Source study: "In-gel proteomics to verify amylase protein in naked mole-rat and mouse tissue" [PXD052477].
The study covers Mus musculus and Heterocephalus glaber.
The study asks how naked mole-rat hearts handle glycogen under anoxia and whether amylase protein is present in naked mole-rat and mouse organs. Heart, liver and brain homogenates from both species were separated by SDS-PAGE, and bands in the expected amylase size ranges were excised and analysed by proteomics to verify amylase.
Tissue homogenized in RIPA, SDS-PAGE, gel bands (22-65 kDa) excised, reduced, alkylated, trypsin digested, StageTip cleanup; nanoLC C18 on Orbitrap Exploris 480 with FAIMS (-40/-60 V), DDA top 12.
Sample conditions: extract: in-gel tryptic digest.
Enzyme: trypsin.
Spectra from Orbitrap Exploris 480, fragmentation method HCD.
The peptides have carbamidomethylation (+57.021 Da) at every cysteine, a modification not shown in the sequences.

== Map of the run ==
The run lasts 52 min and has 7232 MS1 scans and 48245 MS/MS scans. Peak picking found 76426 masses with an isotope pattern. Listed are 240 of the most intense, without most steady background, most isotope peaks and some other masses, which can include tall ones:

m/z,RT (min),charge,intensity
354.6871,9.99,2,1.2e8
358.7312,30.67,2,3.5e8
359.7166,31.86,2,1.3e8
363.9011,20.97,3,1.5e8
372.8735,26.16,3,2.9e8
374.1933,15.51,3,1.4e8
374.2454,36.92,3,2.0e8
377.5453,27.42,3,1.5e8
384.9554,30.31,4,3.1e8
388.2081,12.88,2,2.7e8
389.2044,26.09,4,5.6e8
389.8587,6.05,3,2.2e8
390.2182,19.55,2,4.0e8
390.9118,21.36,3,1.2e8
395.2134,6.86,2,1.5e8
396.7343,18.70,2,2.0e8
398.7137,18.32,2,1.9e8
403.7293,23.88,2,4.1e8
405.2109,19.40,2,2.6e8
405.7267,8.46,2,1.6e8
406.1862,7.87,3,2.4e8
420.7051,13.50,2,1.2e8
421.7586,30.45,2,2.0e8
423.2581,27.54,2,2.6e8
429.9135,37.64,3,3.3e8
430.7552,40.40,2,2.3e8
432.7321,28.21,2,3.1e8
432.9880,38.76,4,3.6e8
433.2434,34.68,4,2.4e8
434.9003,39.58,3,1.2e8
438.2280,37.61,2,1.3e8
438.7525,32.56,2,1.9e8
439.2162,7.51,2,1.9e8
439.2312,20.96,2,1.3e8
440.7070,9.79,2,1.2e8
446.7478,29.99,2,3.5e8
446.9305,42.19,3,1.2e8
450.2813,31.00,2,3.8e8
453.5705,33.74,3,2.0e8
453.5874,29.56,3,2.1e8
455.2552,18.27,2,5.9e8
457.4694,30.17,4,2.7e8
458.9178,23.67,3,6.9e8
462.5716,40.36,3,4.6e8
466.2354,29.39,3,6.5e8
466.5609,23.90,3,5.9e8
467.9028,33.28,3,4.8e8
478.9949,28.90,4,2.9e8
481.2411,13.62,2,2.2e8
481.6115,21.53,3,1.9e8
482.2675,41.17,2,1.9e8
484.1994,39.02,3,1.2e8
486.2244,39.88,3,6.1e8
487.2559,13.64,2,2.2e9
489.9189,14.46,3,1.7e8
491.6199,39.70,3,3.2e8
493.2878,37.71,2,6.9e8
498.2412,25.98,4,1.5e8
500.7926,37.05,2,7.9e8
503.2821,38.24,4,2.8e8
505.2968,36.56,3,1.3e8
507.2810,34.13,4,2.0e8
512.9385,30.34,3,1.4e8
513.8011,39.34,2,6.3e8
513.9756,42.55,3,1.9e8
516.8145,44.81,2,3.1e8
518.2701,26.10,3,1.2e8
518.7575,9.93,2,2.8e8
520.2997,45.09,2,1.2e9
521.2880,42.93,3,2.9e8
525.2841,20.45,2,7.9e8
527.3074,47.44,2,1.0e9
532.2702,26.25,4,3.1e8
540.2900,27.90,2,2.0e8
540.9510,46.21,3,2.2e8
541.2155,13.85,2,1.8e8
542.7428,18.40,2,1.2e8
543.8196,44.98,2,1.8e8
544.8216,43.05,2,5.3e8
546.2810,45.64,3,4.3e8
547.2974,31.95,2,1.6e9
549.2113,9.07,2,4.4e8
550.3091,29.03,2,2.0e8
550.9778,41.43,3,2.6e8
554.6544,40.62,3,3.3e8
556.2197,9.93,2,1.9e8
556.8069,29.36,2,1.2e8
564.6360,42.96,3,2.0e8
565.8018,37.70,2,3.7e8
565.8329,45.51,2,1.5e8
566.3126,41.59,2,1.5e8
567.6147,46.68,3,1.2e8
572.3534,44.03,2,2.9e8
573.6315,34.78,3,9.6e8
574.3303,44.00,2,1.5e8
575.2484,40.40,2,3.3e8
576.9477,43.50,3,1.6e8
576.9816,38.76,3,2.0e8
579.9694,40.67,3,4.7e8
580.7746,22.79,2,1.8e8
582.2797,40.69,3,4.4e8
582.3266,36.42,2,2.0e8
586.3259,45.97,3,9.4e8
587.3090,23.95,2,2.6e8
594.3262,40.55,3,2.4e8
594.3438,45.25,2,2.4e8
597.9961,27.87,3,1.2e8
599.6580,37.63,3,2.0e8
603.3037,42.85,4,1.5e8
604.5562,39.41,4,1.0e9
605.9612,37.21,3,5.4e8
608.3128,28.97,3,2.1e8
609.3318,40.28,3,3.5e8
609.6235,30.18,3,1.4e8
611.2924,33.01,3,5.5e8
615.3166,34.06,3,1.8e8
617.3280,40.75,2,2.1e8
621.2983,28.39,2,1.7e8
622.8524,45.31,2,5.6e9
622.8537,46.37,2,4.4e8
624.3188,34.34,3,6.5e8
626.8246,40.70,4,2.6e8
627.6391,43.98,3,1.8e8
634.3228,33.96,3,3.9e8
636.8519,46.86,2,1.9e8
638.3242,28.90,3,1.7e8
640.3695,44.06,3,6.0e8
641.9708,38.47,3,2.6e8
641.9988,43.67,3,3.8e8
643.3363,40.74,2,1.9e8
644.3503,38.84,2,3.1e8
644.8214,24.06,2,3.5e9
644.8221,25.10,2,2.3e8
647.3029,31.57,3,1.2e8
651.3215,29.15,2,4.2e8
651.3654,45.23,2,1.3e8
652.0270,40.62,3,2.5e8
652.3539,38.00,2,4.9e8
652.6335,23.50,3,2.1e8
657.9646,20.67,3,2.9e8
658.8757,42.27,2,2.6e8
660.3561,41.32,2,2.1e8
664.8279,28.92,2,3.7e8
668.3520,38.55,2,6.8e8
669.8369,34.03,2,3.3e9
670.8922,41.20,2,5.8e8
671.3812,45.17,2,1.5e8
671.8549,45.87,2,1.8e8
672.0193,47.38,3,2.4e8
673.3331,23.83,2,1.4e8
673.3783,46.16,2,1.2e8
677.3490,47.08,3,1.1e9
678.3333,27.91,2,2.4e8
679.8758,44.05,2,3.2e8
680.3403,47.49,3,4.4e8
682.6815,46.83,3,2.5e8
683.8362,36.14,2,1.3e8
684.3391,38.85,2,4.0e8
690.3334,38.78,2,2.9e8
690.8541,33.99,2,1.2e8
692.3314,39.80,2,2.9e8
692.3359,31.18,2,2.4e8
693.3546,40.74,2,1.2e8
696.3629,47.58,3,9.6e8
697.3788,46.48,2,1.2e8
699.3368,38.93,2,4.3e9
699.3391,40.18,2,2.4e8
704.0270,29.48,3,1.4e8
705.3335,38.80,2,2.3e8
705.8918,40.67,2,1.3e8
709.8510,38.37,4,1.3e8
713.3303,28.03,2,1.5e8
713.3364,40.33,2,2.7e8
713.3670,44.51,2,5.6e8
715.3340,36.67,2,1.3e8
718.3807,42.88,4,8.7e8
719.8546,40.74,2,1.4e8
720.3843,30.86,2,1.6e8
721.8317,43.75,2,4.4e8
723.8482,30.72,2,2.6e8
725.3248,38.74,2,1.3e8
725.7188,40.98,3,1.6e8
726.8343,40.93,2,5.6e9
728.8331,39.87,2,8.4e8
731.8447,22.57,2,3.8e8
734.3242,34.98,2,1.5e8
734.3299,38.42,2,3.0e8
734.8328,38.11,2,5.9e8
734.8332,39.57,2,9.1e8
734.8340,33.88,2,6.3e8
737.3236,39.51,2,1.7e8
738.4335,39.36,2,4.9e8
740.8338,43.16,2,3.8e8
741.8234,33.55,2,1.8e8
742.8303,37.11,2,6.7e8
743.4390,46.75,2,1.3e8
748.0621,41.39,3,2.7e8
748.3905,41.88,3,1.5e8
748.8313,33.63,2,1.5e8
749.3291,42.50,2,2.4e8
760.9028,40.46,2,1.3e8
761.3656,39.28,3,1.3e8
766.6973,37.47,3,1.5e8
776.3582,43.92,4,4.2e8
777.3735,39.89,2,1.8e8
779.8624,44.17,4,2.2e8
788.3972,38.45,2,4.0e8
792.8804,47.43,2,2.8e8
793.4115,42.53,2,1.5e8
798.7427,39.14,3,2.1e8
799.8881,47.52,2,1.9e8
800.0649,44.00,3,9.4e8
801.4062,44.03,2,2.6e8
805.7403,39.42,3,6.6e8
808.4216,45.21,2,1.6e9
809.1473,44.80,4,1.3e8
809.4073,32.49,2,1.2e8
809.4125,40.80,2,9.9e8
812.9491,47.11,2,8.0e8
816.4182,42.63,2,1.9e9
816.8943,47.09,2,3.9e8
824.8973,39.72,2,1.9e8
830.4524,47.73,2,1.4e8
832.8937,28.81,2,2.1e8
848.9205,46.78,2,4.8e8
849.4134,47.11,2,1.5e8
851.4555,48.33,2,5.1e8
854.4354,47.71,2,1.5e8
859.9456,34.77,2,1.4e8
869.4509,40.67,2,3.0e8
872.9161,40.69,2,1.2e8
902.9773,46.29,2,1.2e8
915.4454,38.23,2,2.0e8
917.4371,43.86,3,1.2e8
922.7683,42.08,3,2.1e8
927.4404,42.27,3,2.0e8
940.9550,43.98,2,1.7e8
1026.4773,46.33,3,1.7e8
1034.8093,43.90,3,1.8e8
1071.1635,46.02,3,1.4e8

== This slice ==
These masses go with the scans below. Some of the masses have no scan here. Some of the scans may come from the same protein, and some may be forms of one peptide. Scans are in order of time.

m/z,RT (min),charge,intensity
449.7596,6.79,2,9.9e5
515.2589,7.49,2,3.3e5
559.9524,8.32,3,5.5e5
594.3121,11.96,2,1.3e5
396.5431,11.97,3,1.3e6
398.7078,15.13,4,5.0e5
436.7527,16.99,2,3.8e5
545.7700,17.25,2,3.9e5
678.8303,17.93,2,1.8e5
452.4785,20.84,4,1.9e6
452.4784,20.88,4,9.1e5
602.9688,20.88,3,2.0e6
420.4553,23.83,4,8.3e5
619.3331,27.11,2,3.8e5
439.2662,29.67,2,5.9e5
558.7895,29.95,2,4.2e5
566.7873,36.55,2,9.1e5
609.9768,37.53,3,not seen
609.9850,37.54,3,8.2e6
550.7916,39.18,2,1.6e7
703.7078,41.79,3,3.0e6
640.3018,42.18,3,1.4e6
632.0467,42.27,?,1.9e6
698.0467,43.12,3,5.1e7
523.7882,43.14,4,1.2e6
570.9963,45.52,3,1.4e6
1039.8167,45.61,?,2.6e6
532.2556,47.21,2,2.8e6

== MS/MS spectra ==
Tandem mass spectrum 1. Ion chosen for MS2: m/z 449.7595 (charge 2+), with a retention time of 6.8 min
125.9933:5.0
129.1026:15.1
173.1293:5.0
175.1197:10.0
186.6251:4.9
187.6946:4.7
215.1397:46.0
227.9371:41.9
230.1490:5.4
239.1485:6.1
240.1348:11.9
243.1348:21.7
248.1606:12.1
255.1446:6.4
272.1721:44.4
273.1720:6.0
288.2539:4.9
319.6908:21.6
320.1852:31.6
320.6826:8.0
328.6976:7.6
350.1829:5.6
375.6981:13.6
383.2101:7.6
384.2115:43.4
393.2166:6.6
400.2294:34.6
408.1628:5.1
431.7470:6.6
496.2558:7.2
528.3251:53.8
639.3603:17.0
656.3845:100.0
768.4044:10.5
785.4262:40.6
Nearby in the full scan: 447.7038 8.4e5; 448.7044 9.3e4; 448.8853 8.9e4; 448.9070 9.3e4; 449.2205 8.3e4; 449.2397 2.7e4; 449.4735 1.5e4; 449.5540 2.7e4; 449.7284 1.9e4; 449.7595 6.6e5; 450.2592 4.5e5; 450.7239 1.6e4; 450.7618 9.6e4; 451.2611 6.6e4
Matched peaks: 175.1197 (y1 +R) | 272.1721 (y2 +P) | 400.2294 (y3 +Q) | 528.3251 (y4 +K) | 656.3845 (y5 +Q) | 328.6976 (y5 2+) | 785.4262 (y6 +E) | 393.2166 (y6 2+) | 243.1348 (b2 +LE) | 255.1446 (y2-NH3) | 639.3603 (y5-NH3) | 320.1852 (y5-NH3 2+) | 768.4044 (y6-NH3) | 384.2115 (y6-H2O 2+) | 215.1397 (a2)
Top candidate: LEQKQPR (confident)

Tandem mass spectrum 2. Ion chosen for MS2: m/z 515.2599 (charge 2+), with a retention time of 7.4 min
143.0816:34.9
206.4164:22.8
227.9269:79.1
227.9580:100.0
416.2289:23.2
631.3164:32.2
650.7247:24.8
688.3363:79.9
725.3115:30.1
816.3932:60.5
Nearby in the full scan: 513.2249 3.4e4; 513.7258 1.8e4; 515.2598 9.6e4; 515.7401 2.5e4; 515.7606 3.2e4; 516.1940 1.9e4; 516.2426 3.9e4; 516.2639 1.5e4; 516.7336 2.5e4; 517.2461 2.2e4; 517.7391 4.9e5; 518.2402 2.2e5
Matched peaks: 631.3164 (y6) | 688.3363 (y7 +G) | 816.3932 (y9 +GA) | 143.0816 (b2 +AA)
Top candidate: AAAGAGPGQSSR (fairly confident)

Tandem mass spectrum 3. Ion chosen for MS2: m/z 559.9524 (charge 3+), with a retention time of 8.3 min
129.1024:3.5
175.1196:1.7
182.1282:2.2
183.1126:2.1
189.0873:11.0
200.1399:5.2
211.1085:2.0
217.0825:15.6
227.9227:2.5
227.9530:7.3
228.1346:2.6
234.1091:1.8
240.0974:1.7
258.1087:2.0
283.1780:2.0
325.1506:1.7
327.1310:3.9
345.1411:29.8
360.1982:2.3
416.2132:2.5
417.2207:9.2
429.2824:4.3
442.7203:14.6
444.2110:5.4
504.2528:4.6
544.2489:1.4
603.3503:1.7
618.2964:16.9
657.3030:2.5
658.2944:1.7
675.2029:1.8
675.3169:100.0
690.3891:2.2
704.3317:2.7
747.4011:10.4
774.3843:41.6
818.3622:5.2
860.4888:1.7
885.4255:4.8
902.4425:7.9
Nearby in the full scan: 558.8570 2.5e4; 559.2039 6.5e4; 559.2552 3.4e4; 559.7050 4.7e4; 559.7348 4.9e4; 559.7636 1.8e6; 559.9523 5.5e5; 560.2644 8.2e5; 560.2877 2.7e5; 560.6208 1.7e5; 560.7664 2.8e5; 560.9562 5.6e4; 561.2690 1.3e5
Matched peaks: 429.2824 (y4) | 603.3503 (y6 +SS) | 690.3891 (y7 +S) | 747.4011 (y8 +G) | 860.4888 (y9 +L) | 704.3317 (b7) | 818.3622 (b8 +N) | 129.1024 (y1-H2O)
Top candidate: KSTGDSQNLGSSSPGKK (fairly confident)

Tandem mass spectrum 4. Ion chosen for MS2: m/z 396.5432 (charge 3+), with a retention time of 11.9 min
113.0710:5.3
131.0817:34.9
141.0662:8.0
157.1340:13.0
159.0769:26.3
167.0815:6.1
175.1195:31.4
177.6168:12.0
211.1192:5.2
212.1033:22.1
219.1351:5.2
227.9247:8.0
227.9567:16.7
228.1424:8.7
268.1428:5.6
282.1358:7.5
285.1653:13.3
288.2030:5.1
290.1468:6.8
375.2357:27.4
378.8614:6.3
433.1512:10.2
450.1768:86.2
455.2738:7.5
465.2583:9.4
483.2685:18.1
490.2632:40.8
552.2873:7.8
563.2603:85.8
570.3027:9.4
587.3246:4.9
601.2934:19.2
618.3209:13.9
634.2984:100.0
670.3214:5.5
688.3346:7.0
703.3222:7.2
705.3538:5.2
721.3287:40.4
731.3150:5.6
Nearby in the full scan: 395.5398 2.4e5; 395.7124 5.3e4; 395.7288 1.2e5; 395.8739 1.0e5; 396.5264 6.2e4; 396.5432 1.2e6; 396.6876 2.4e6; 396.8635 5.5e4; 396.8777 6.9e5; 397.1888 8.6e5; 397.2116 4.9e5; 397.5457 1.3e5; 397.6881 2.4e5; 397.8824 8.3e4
Matched peaks: 175.1195 (y1 +R) | 288.2030 (y2 +I) | 375.2357 (y3 +S) | 490.2632 (y4 +D) | 618.3209 (y5 +Q) | 705.3538 (y6 +S) | 285.1653 (b3 +ARG) | 483.2685 (b5 +PT) | 570.3027 (b6 +S) | 601.2934 (y5-NH3) | 211.1192 (b2-NH3) | 268.1428 (b3-NH3) | 465.2583 (b5-H2O) | 552.2873 (b6-H2O) | 455.2738 (a5)
Top candidate: ARGPTSQDSIR (confident)

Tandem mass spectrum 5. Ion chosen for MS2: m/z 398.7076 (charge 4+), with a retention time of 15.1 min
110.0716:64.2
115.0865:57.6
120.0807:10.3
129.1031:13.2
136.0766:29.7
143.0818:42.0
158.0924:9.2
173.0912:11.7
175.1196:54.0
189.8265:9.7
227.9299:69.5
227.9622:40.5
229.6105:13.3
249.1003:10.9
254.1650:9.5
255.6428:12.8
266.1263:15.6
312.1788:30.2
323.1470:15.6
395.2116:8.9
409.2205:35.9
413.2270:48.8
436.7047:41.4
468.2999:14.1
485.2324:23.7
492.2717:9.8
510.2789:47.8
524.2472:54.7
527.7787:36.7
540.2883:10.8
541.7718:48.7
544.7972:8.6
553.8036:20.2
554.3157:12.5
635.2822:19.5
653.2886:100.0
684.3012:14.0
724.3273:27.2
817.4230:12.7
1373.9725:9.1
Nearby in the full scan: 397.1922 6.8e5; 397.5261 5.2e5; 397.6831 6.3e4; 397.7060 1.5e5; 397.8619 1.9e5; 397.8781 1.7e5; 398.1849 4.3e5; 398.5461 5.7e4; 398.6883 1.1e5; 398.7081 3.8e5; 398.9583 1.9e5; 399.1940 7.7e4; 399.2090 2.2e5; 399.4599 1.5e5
Matched peaks: 175.1196 (y1 +R) | 312.1788 (y2 +H) | 413.2270 (y3 +T) | 510.2789 (y4 +P) | 255.6428 (y4 2+) | 553.8036 (y9 2+) | 266.1263 (b2 +HQ) | 323.1470 (b3 +G) | 436.7047 (b7 2+) | 485.2324 (b8 2+ +P) | 541.7718 (b9 2+ +I) | 158.0924 (y1-NH3) | 395.2116 (y3-H2O) | 492.2717 (y4-H2O) | 544.7972 (y9-H2O 2+) | 249.1003 (b2-NH3) | 110.0716 (H immonium) | 136.0766 (Y immonium)
Top candidate: HQGYTERPIPTHR (confident)

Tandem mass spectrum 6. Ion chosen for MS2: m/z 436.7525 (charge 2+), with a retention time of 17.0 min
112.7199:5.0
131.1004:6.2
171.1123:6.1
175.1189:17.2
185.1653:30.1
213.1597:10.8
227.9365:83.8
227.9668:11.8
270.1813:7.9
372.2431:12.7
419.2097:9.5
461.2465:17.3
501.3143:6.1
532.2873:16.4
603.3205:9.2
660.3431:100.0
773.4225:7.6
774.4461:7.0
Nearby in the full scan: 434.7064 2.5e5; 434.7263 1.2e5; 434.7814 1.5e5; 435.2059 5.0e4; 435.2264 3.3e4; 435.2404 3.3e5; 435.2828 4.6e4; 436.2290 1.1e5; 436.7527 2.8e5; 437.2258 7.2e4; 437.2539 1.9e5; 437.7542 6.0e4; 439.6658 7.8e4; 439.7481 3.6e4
Matched peaks: 175.1189 (y1 +R) | 461.2465 (y5) | 532.2873 (y6 +A) | 603.3205 (y7 +A) | 660.3431 (y8 +G) | 773.4225 (y9 +L) | 213.1597 (b2 +VL) | 270.1813 (b3 +G) | 185.1653 (a2) | 171.1123 (internal LG)
Top candidate: VLGAAGATGR (confident)

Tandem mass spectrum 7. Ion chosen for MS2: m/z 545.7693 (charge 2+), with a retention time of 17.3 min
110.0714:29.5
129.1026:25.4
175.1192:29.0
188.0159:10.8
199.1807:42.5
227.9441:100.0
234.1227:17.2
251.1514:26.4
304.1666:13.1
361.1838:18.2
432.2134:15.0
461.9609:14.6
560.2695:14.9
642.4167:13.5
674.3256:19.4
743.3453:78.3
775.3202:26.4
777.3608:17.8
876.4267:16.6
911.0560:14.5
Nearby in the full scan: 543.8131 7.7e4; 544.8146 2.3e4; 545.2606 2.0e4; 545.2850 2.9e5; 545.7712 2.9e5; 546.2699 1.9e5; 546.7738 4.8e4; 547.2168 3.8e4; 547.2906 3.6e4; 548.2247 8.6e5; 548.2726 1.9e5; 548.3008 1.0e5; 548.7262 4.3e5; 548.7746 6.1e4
Matched peaks: no assignments
Top candidate: unidentified

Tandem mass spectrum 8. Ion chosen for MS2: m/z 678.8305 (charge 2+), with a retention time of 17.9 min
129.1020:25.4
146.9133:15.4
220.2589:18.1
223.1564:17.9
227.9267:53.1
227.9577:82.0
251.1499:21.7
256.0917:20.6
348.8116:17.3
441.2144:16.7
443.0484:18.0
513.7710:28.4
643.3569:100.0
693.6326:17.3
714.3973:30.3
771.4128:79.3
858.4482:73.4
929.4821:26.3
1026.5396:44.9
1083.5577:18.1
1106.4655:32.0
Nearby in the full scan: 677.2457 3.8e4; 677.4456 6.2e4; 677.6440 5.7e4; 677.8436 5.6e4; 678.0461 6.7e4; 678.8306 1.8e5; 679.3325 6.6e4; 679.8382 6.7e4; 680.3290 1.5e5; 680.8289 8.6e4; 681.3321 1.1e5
Matched peaks: 643.3569 (y7) | 714.3973 (y8 +A) | 771.4128 (y9 +G) | 858.4482 (y10 +S) | 929.4821 (y11 +A) | 1026.5396 (y12 +P) | 513.7710 (y12 2+) | 1083.5577 (y13 +G) | 256.0917 (b3-H2O)
Top candidate: DSAGPASGAPSAAAAR (fairly confident)

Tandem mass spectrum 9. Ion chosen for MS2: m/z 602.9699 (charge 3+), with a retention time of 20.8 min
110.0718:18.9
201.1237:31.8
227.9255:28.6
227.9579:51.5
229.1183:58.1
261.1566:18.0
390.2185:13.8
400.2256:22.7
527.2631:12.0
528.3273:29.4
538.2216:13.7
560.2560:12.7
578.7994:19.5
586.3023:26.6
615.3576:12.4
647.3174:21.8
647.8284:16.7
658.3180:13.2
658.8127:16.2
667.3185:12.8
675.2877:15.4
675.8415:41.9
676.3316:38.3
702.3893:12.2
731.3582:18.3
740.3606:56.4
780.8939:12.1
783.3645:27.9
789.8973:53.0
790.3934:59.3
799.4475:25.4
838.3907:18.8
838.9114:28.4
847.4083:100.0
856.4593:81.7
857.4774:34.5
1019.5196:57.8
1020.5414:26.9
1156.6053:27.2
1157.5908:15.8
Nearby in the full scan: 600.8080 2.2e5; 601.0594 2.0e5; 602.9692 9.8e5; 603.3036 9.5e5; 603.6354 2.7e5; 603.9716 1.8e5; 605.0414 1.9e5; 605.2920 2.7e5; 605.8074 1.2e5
Matched peaks: 528.3273 (y4) | 615.3576 (y5 +S) | 702.3893 (y6 +S) | 799.4475 (y7 +P) | 400.2256 (y7 2+) | 856.4593 (y8 +G) | 1019.5196 (y9 +Y) | 1156.6053 (y10 +H) | 578.7994 (y10 2+) | 647.3174 (y11 2+ +H) | 675.8415 (y12 2+ +G) | 740.3606 (y13 2+ +E) | 789.8973 (y14 2+ +V) | 847.4083 (y15 2+ +D) | 229.1183 (b2 +ID) | 667.3185 (y12-NH3 2+) | 731.3582 (y13-H2O 2+) | 780.8939 (y14-H2O 2+) | 838.3907 (y15-H2O 2+) | 201.1237 (a2) | 110.0718 (H immonium) | 790.3934 (y14 2+ iso1)
Top candidate: IDVEGHHYGPSSPQRK (confident)

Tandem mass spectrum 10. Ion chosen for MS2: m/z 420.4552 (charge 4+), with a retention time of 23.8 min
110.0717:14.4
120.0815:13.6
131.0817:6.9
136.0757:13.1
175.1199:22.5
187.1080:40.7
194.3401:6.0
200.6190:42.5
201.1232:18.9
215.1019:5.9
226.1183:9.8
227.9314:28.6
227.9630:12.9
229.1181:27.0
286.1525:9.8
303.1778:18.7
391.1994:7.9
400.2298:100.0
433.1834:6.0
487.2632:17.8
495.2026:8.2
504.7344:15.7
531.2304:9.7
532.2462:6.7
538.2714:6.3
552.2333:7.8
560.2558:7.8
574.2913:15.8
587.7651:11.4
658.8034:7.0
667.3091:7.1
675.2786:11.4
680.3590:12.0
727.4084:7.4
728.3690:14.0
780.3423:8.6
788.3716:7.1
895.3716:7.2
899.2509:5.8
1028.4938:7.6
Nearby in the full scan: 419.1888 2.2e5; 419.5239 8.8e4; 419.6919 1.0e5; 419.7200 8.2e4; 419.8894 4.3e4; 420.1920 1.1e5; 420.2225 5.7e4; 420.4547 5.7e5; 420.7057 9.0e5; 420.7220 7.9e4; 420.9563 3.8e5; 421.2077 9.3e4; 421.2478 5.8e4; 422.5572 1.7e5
Relative to scan 9, this peptide measures about 128.10 Da lighter. The peaks in common include scan 9's b2. Moved by the same mass: scan 9's y4 to 400.2298 (y3 here), y5 to 487.2632 (y4 here), y6 to 574.2913 (y5 here), y8 to 728.3690 (y7 here), y10 to 1028.4938 (y9 here).
Matched peaks: 175.1199 (y1 +R) | 303.1778 (y2 +Q) | 400.2298 (y3 +P) | 200.6190 (y3 2+) | 487.2632 (y4 +S) | 574.2913 (y5 +S) | 728.3690 (y7 +GP) | 1028.4938 (y9 +HY) | 229.1181 (b2 +ID) | 788.3716 (b7) | 504.7344 (b9 2+ +YG) | 286.1525 (y2-NH3) | 667.3091 (y12-H2O 2+) | 587.7651 (b11-H2O 2+) | 201.1232 (a2) | 187.1080 (internal DV-CO) | 215.1019 (internal DV) | 226.1183 (internal PQ) | 110.0717 (H immonium) | 136.0757 (Y immonium)
Top candidate: IDVEGHHYGPSSPQR (confident)

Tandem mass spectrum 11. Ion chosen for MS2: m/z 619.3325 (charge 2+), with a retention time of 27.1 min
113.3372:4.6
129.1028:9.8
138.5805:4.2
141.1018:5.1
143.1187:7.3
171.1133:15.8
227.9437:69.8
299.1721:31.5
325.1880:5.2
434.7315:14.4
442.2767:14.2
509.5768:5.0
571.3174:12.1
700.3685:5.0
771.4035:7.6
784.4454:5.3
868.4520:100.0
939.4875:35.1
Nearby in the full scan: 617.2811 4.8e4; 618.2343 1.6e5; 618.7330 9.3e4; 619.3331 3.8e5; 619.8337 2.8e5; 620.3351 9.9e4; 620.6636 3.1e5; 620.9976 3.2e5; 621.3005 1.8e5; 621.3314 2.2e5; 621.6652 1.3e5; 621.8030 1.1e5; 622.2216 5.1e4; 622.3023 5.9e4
Matched peaks: 442.2767 (y4) | 571.3174 (y5 +E) | 700.3685 (y6 +E) | 771.4035 (y7 +A) | 868.4520 (y8 +P) | 434.7315 (y8 2+) | 939.4875 (y9 +A) | 171.1133 (b2 +GL) | 299.1721 (b3 +Q) | 143.1187 (a2)
Top candidate: GLQAPAEEPVAR (confident)

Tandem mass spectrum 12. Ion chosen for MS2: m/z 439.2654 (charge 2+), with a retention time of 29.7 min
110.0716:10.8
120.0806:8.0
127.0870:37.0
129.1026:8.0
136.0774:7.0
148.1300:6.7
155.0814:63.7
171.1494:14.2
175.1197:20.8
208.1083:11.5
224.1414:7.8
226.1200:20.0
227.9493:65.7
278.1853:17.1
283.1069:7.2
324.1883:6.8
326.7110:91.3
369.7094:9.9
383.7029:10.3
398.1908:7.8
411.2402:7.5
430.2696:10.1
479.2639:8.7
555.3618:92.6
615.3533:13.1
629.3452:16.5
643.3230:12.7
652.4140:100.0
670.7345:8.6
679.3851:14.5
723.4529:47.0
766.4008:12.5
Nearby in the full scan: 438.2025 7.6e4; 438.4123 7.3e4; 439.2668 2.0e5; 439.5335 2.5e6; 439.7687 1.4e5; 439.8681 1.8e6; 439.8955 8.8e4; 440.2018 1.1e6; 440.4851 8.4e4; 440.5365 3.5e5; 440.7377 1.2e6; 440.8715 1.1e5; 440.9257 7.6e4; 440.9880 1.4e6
Matched peaks: 175.1197 (y1 +R) | 555.3618 (y5) | 278.1853 (y5 2+) | 652.4140 (y6 +P) | 326.7110 (y6 2+) | 723.4529 (y7 +A) | 155.0814 (b2 +GP) | 226.1200 (b3 +A) | 208.1083 (b3-H2O) | 127.0870 (a2)
Top candidate: GPAPPLAVR (leaning)

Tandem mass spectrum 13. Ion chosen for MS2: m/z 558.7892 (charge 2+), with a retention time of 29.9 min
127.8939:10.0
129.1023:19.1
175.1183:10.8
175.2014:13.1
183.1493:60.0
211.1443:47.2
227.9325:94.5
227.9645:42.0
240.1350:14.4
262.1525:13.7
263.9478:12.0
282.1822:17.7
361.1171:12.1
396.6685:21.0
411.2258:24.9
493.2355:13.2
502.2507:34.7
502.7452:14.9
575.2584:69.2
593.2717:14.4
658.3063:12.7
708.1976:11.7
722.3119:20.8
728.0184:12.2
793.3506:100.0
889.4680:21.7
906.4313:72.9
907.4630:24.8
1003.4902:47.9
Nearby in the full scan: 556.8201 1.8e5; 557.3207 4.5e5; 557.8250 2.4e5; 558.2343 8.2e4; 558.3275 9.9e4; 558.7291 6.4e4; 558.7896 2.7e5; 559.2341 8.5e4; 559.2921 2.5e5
Matched peaks: 175.1183 (y1 +R) | 262.1525 (y2 +S) | 593.2717 (y4 +W[Oxidation]E) | 722.3119 (y5 +E) | 793.3506 (y6 +A) | 906.4313 (y7 +L) | 1003.4902 (y8 +P) | 502.2507 (y8 2+) | 211.1443 (b2 +IP) | 575.2584 (y4-H2O) | 493.2355 (y8-H2O 2+) | 183.1493 (a2) | 282.1822 (internal PLA) | 411.2258 (internal PLAE)
Top candidate: IPLAEW[Oxidation]ESR (leaning)

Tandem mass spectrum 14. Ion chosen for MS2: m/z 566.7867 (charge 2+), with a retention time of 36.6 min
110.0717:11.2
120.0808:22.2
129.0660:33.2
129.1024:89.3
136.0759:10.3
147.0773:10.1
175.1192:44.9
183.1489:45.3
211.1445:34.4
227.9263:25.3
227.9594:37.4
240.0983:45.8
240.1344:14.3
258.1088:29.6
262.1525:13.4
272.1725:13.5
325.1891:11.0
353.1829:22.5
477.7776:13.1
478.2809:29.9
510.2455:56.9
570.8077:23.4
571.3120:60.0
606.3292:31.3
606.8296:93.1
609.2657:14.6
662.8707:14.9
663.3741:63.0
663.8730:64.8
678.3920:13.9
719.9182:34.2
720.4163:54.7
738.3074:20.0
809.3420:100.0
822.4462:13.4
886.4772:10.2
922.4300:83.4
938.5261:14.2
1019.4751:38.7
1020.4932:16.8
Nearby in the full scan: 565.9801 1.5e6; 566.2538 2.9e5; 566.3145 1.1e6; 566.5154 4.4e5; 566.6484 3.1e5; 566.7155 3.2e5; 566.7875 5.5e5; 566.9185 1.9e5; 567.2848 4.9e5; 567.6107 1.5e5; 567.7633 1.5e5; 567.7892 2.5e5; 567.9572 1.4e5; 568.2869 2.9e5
Matched peaks: 175.1192 (y1 +R) | 262.1525 (y2 +S) | 609.2657 (y4 +W[Dioxidation]E) | 738.3074 (y5 +E) | 809.3420 (y6 +A) | 922.4300 (y7 +L) | 1019.4751 (y8 +P) | 510.2455 (y8 2+) | 211.1445 (b2 +IP) | 183.1489 (a2)
Top candidate: IPLAEW[Dioxidation]ESR (fairly confident)

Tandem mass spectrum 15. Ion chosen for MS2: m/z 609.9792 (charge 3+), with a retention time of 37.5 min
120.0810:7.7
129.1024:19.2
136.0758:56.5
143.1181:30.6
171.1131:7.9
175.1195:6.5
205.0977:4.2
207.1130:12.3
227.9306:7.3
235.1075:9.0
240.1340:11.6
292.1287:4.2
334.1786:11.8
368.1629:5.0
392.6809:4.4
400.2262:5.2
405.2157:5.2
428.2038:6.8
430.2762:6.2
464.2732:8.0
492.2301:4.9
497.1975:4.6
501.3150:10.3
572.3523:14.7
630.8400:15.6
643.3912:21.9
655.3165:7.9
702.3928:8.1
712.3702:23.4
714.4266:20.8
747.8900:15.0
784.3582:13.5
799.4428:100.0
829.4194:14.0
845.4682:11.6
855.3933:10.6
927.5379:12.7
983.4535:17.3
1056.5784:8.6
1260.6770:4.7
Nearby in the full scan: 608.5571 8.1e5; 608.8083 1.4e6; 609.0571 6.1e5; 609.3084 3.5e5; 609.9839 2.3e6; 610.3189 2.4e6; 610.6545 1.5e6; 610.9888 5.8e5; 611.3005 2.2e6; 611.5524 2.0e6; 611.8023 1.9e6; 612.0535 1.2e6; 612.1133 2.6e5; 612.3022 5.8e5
Matched peaks: 175.1195 (y1 +R) | 430.2762 (y4 +ALA) | 501.3150 (y5 +A) | 572.3523 (y6 +A) | 643.3912 (y7 +A) | 714.4266 (y8 +A) | 845.4682 (y9 +M) | 655.3165 (b6) | 784.3582 (b7 +E) | 392.6809 (b7 2+) | 855.3933 (b8 +A) | 428.2038 (b8 2+) | 983.4535 (b9 +Q) | 492.2301 (b9 2+)
Top candidate: RQGPTDEAQMAAAAALAR (confident)
Likely co-fragmented peptide: GIYAYGFEKPSAIQQR, 3+, precursor 609.99. Ions: 171.1131 (b2) | 334.1786 (b3) | 405.2157 (b4) | 702.3928 (y6) | 799.4428 (y7) | 927.5379 (y8) | 1056.5784 (y9) | 1260.6770 (y11)

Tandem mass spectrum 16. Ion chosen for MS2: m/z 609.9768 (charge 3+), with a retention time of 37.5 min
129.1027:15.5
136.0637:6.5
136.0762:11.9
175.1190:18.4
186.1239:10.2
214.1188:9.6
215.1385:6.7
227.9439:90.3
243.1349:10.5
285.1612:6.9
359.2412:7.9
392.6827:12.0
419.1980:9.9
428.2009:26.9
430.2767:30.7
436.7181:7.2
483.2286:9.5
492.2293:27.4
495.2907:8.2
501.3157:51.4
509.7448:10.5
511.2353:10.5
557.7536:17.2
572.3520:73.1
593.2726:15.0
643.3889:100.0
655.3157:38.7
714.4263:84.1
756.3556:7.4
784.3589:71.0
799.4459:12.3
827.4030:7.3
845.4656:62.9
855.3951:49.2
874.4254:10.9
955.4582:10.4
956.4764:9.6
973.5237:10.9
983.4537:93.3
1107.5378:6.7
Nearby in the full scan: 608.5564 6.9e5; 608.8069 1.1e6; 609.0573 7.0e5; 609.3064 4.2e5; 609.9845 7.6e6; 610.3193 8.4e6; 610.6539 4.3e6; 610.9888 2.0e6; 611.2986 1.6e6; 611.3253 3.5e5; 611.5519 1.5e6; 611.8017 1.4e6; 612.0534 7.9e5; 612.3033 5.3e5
Same precursor as scan 15 and at about the same time. The peaks in common include that scan's b9 2+, y1, y4, y5, y6, y7, y8 and y9.
Matched peaks: 175.1190 (y1 +R) | 359.2412 (y3 +LA) | 430.2767 (y4 +A) | 501.3157 (y5 +A) | 572.3520 (y6 +A) | 643.3889 (y7 +A) | 714.4263 (y8 +A) | 845.4656 (y9 +M) | 973.5237 (y10 +Q) | 655.3157 (b6) | 784.3589 (b7 +E) | 392.6827 (b7 2+) | 855.3951 (b8 +A) | 428.2009 (b8 2+) | 983.4537 (b9 +Q) | 492.2293 (b9 2+) | 557.7536 (b10 2+ +M) | 593.2726 (b11 2+ +A) | 827.4030 (b17 2+) | 419.1980 (b8-H2O 2+) | 483.2286 (b9-H2O 2+) | 955.4582 (a9) | 214.1188 (internal AAA)
Top candidate: RQGPTDEAQMAAAAALAR (confident)

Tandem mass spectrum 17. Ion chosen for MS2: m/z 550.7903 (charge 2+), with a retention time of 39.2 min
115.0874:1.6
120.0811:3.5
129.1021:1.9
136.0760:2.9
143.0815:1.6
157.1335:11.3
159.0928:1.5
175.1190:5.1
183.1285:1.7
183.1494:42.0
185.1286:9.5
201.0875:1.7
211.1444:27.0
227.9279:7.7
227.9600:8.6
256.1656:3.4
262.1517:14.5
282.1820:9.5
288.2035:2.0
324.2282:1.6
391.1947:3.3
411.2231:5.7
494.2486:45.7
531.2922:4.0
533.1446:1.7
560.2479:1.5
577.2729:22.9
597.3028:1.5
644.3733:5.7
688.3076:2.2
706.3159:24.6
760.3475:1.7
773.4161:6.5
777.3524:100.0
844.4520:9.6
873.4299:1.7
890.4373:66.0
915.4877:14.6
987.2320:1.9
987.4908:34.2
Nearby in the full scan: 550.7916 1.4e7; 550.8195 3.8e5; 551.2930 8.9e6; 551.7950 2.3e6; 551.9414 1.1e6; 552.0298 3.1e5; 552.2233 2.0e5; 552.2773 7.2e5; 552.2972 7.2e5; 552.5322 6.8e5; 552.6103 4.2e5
Compared with scan 14, this peptide measures about 31.99 Da lighter. The peaks in common include scan 14's b2, y1 and y2. Shifted by that mass: scan 14's y4 to 577.2729, y5 to 706.3159, y6 to 777.3524, y7 to 890.4373, y8 to 987.4908.
Matched peaks: 175.1190 (y1 +R) | 262.1517 (y2 +S) | 391.1947 (y3 +E) | 577.2729 (y4 +W) | 706.3159 (y5 +E) | 777.3524 (y6 +A) | 890.4373 (y7 +L) | 987.4908 (y8 +P) | 494.2486 (y8 2+) | 211.1444 (b2 +IP) | 324.2282 (b3 +L) | 560.2479 (y4-NH3) | 688.3076 (y5-H2O) | 183.1494 (a2) | 157.1335 (internal LA-CO) | 185.1286 (internal LA) | 201.0875 (internal AE) | 282.1820 (internal PLA) | 411.2231 (internal PLAE) | 597.3028 (internal PLAEW) | 159.0928 (W immonium)
Top candidate: IPLAEWESR (confident)

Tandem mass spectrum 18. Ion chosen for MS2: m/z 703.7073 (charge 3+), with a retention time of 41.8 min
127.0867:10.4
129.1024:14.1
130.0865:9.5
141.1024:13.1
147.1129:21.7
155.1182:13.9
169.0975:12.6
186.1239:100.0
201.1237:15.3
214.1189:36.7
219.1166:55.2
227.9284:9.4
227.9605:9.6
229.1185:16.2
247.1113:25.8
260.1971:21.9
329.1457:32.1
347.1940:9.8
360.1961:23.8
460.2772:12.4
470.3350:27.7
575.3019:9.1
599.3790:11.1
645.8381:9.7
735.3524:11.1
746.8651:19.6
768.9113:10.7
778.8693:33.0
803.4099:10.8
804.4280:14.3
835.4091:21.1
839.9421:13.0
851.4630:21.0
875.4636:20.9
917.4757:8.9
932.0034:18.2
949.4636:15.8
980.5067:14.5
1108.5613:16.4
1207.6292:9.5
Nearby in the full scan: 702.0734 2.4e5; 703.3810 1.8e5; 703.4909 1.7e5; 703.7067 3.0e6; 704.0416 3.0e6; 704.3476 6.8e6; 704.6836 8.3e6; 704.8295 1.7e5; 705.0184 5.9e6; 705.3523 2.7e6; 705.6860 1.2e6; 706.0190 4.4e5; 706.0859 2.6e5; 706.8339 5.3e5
Matched peaks: 147.1129 (y1 +K) | 347.1940 (y3 +AQ[Deamidated]) | 460.2772 (y4 +L) | 575.3019 (y5 +D) | 768.9113 (y14 2+) | 804.4280 (y15 2+ +A) | 839.9421 (y16 2+ +A) | 875.4636 (y17 2+ +A) | 932.0034 (y18 2+ +L) | 247.1113 (b2 +M[Oxidation]V) | 360.1961 (b3 +L) | 917.4757 (b18 2+) | 129.1024 (y1-H2O) | 130.0865 (y1-NH3) | 851.4630 (b10-CH4SO) | 219.1166 (a2) | 214.1189 (internal AAA)
Top candidate: M[Oxidation]VLAAAGGVEHQQLLDLAQ[Deamidated]K (confident)

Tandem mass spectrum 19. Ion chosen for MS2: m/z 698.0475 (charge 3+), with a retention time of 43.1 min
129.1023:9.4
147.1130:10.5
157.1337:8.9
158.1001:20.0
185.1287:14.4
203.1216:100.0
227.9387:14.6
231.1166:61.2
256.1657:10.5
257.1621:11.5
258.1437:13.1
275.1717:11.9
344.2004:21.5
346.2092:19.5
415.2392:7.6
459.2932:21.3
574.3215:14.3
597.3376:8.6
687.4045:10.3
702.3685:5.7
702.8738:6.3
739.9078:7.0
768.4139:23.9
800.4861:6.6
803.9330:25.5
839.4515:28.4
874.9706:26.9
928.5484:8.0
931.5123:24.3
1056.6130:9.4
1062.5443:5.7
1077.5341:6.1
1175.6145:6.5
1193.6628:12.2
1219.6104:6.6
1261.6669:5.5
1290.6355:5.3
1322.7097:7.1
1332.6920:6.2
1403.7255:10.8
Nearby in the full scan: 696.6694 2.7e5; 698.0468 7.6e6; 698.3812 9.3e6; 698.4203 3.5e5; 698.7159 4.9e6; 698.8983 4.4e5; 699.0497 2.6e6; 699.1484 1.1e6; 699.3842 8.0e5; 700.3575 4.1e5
Matched peaks: 147.1130 (y1 +K) | 275.1717 (y2 +Q) | 346.2092 (y3 +A) | 459.2932 (y4 +L) | 574.3215 (y5 +D) | 687.4045 (y6 +L) | 800.4861 (y7 +L) | 928.5484 (y8 +Q) | 1056.6130 (y9 +Q) | 1193.6628 (y10 +H) | 597.3376 (y10 2+) | 1322.7097 (y11 +E) | 739.9078 (y13 2+ +GV) | 768.4139 (y14 2+ +G) | 803.9330 (y15 2+ +A) | 839.4515 (y16 2+ +A) | 874.9706 (y17 2+ +A) | 931.5123 (y18 2+ +L) | 231.1166 (b2 +MV) | 344.2004 (b3 +L) | 415.2392 (b4 +A) | 129.1023 (y1-H2O) | 257.1621 (y2-H2O) | 258.1437 (y2-NH3) | 702.8738 (y12-NH3 2+) | 203.1216 (a2) | 157.1337 (internal LA-CO) | 185.1287 (internal LA) | 256.1657 (internal LAA)
Top candidate: MVLAAAGGVEHQQLLDLAQK (confident)

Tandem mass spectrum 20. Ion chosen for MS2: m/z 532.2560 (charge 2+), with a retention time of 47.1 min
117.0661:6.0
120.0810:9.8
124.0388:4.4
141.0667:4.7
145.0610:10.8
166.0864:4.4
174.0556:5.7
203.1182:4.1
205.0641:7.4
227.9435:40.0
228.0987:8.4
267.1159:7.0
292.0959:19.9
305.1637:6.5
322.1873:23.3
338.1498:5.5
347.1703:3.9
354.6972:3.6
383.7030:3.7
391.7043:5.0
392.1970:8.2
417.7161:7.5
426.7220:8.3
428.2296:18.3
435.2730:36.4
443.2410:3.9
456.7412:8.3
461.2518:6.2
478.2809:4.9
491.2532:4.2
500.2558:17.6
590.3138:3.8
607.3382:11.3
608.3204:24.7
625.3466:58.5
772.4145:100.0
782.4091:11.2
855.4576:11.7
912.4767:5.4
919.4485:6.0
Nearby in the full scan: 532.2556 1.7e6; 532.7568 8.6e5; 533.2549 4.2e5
Matched peaks: 166.0864 (y1 +F) | 322.1873 (y2 +R) | 435.2730 (y3 +L) | 625.3466 (y4 +W[Trp->Kynurenin]) | 772.4145 (y5 +F) | 919.4485 (y6 +M[Oxidation]) | 145.0610 (b2 +SG) | 292.0959 (b3 +M[Oxidation]) | 305.1637 (y2-NH3) | 607.3382 (y4-H2O) | 608.3204 (y4-NH3) | 855.4576 (y6-CH4SO) | 912.4767 (y7-CH4SO) | 228.0987 (b3-CH4SO) | 117.0661 (a2) | 500.2558 (precursor-CH4SO 2+) | 205.0641 (internal GM[Oxidation]) | 338.1498 (internal FW[Trp->Kynurenin]) | 120.0810 (F immonium)
Top candidate: SGM[Oxidation]FW[Trp->Kynurenin]LRF (fairly confident)

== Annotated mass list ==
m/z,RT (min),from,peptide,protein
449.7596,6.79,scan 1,LEQKQPR,Ubxn6
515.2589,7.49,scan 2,AAAGAGPGQSSR,Prr36
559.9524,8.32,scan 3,KSTGDSQNLGSSSPGKK,GAS7
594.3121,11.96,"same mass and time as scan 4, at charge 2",ARGPTSQDSIR,Ubxn6
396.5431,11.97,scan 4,ARGPTSQDSIR,Ubxn6
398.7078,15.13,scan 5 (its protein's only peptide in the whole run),HQGYTERPIPTHR,Ufm1-specific protease 2 (G5B2W5) (rests on one peptide)
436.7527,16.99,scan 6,VLGAAGATGR,Prr36
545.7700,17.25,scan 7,unknown,-
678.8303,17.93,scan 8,DSAGPASGAPSAAAAR,Prr36
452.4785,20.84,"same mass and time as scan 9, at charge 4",IDVEGHHYGPSSPQRK,Enpp6
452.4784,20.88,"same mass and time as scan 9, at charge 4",IDVEGHHYGPSSPQRK,Enpp6
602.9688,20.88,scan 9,IDVEGHHYGPSSPQRK,Enpp6
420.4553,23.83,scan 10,IDVEGHHYGPSSPQR,Enpp6
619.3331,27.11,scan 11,GLQAPAEEPVAR,Prr36
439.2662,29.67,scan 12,GPAPPLAVR (uncertain),"Prr36, if the peptide is right"
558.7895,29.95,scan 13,IPLAEW[Oxidation]ESR (uncertain),"Uqcrc1, if the peptide is right"
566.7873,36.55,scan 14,IPLAEW[Dioxidation]ESR,Uqcrc1
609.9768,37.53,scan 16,RQGPTDEAQMAAAAALAR,Ubxn6
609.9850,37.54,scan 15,RQGPTDEAQMAAAAALAR,Ubxn6
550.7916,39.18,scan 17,IPLAEWESR,Uqcrc1
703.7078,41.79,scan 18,M[Oxidation]VLAAAGGVEHQQLLDLAQ[Deamidated]K,Uqcrc1
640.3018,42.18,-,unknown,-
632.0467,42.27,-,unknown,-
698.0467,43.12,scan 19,MVLAAAGGVEHQQLLDLAQK,Uqcrc1
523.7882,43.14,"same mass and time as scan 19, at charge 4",MVLAAAGGVEHQQLLDLAQK,Uqcrc1
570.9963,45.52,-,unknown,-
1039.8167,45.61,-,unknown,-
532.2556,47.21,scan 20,SGM[Oxidation]FW[Trp->Kynurenin]LRF,Uqcrc1

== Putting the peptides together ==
- Scans 1, 4, 15 and 16: 3 peptides of UBX domain-containing protein 6 (Ubxn6, Q99PL6, Mus musculus). These scans cover residues 45-80 of its 442 residues.
- Scans 2, 6, 8 and 11: 4 peptides of Proline-rich protein 36 (Prr36, A0AAX6RUC3, Heterocephalus glaber). These scans cover residues 45-54, 128-139, 158-173 and 955-966 of its 1075 residues. Scan 12 may belong here too.
- Scans 9 and 10: 2 peptides of Glycerophosphocholine cholinephosphodiesterase ENPP6 (Enpp6, Q8BGN3, Mus musculus). These scans cover residues 192-207 of its 440 residues.
- Scans 14, 17, 18, 19 and 20: 3 peptides of Cytochrome b-c1 complex subunit 1, mitochondrial (Uqcrc1, Q9CZ13, Mus musculus). These scans cover residues 229-248, 424-432 and 473-480 of its 480 residues. Scan 13 may belong here too.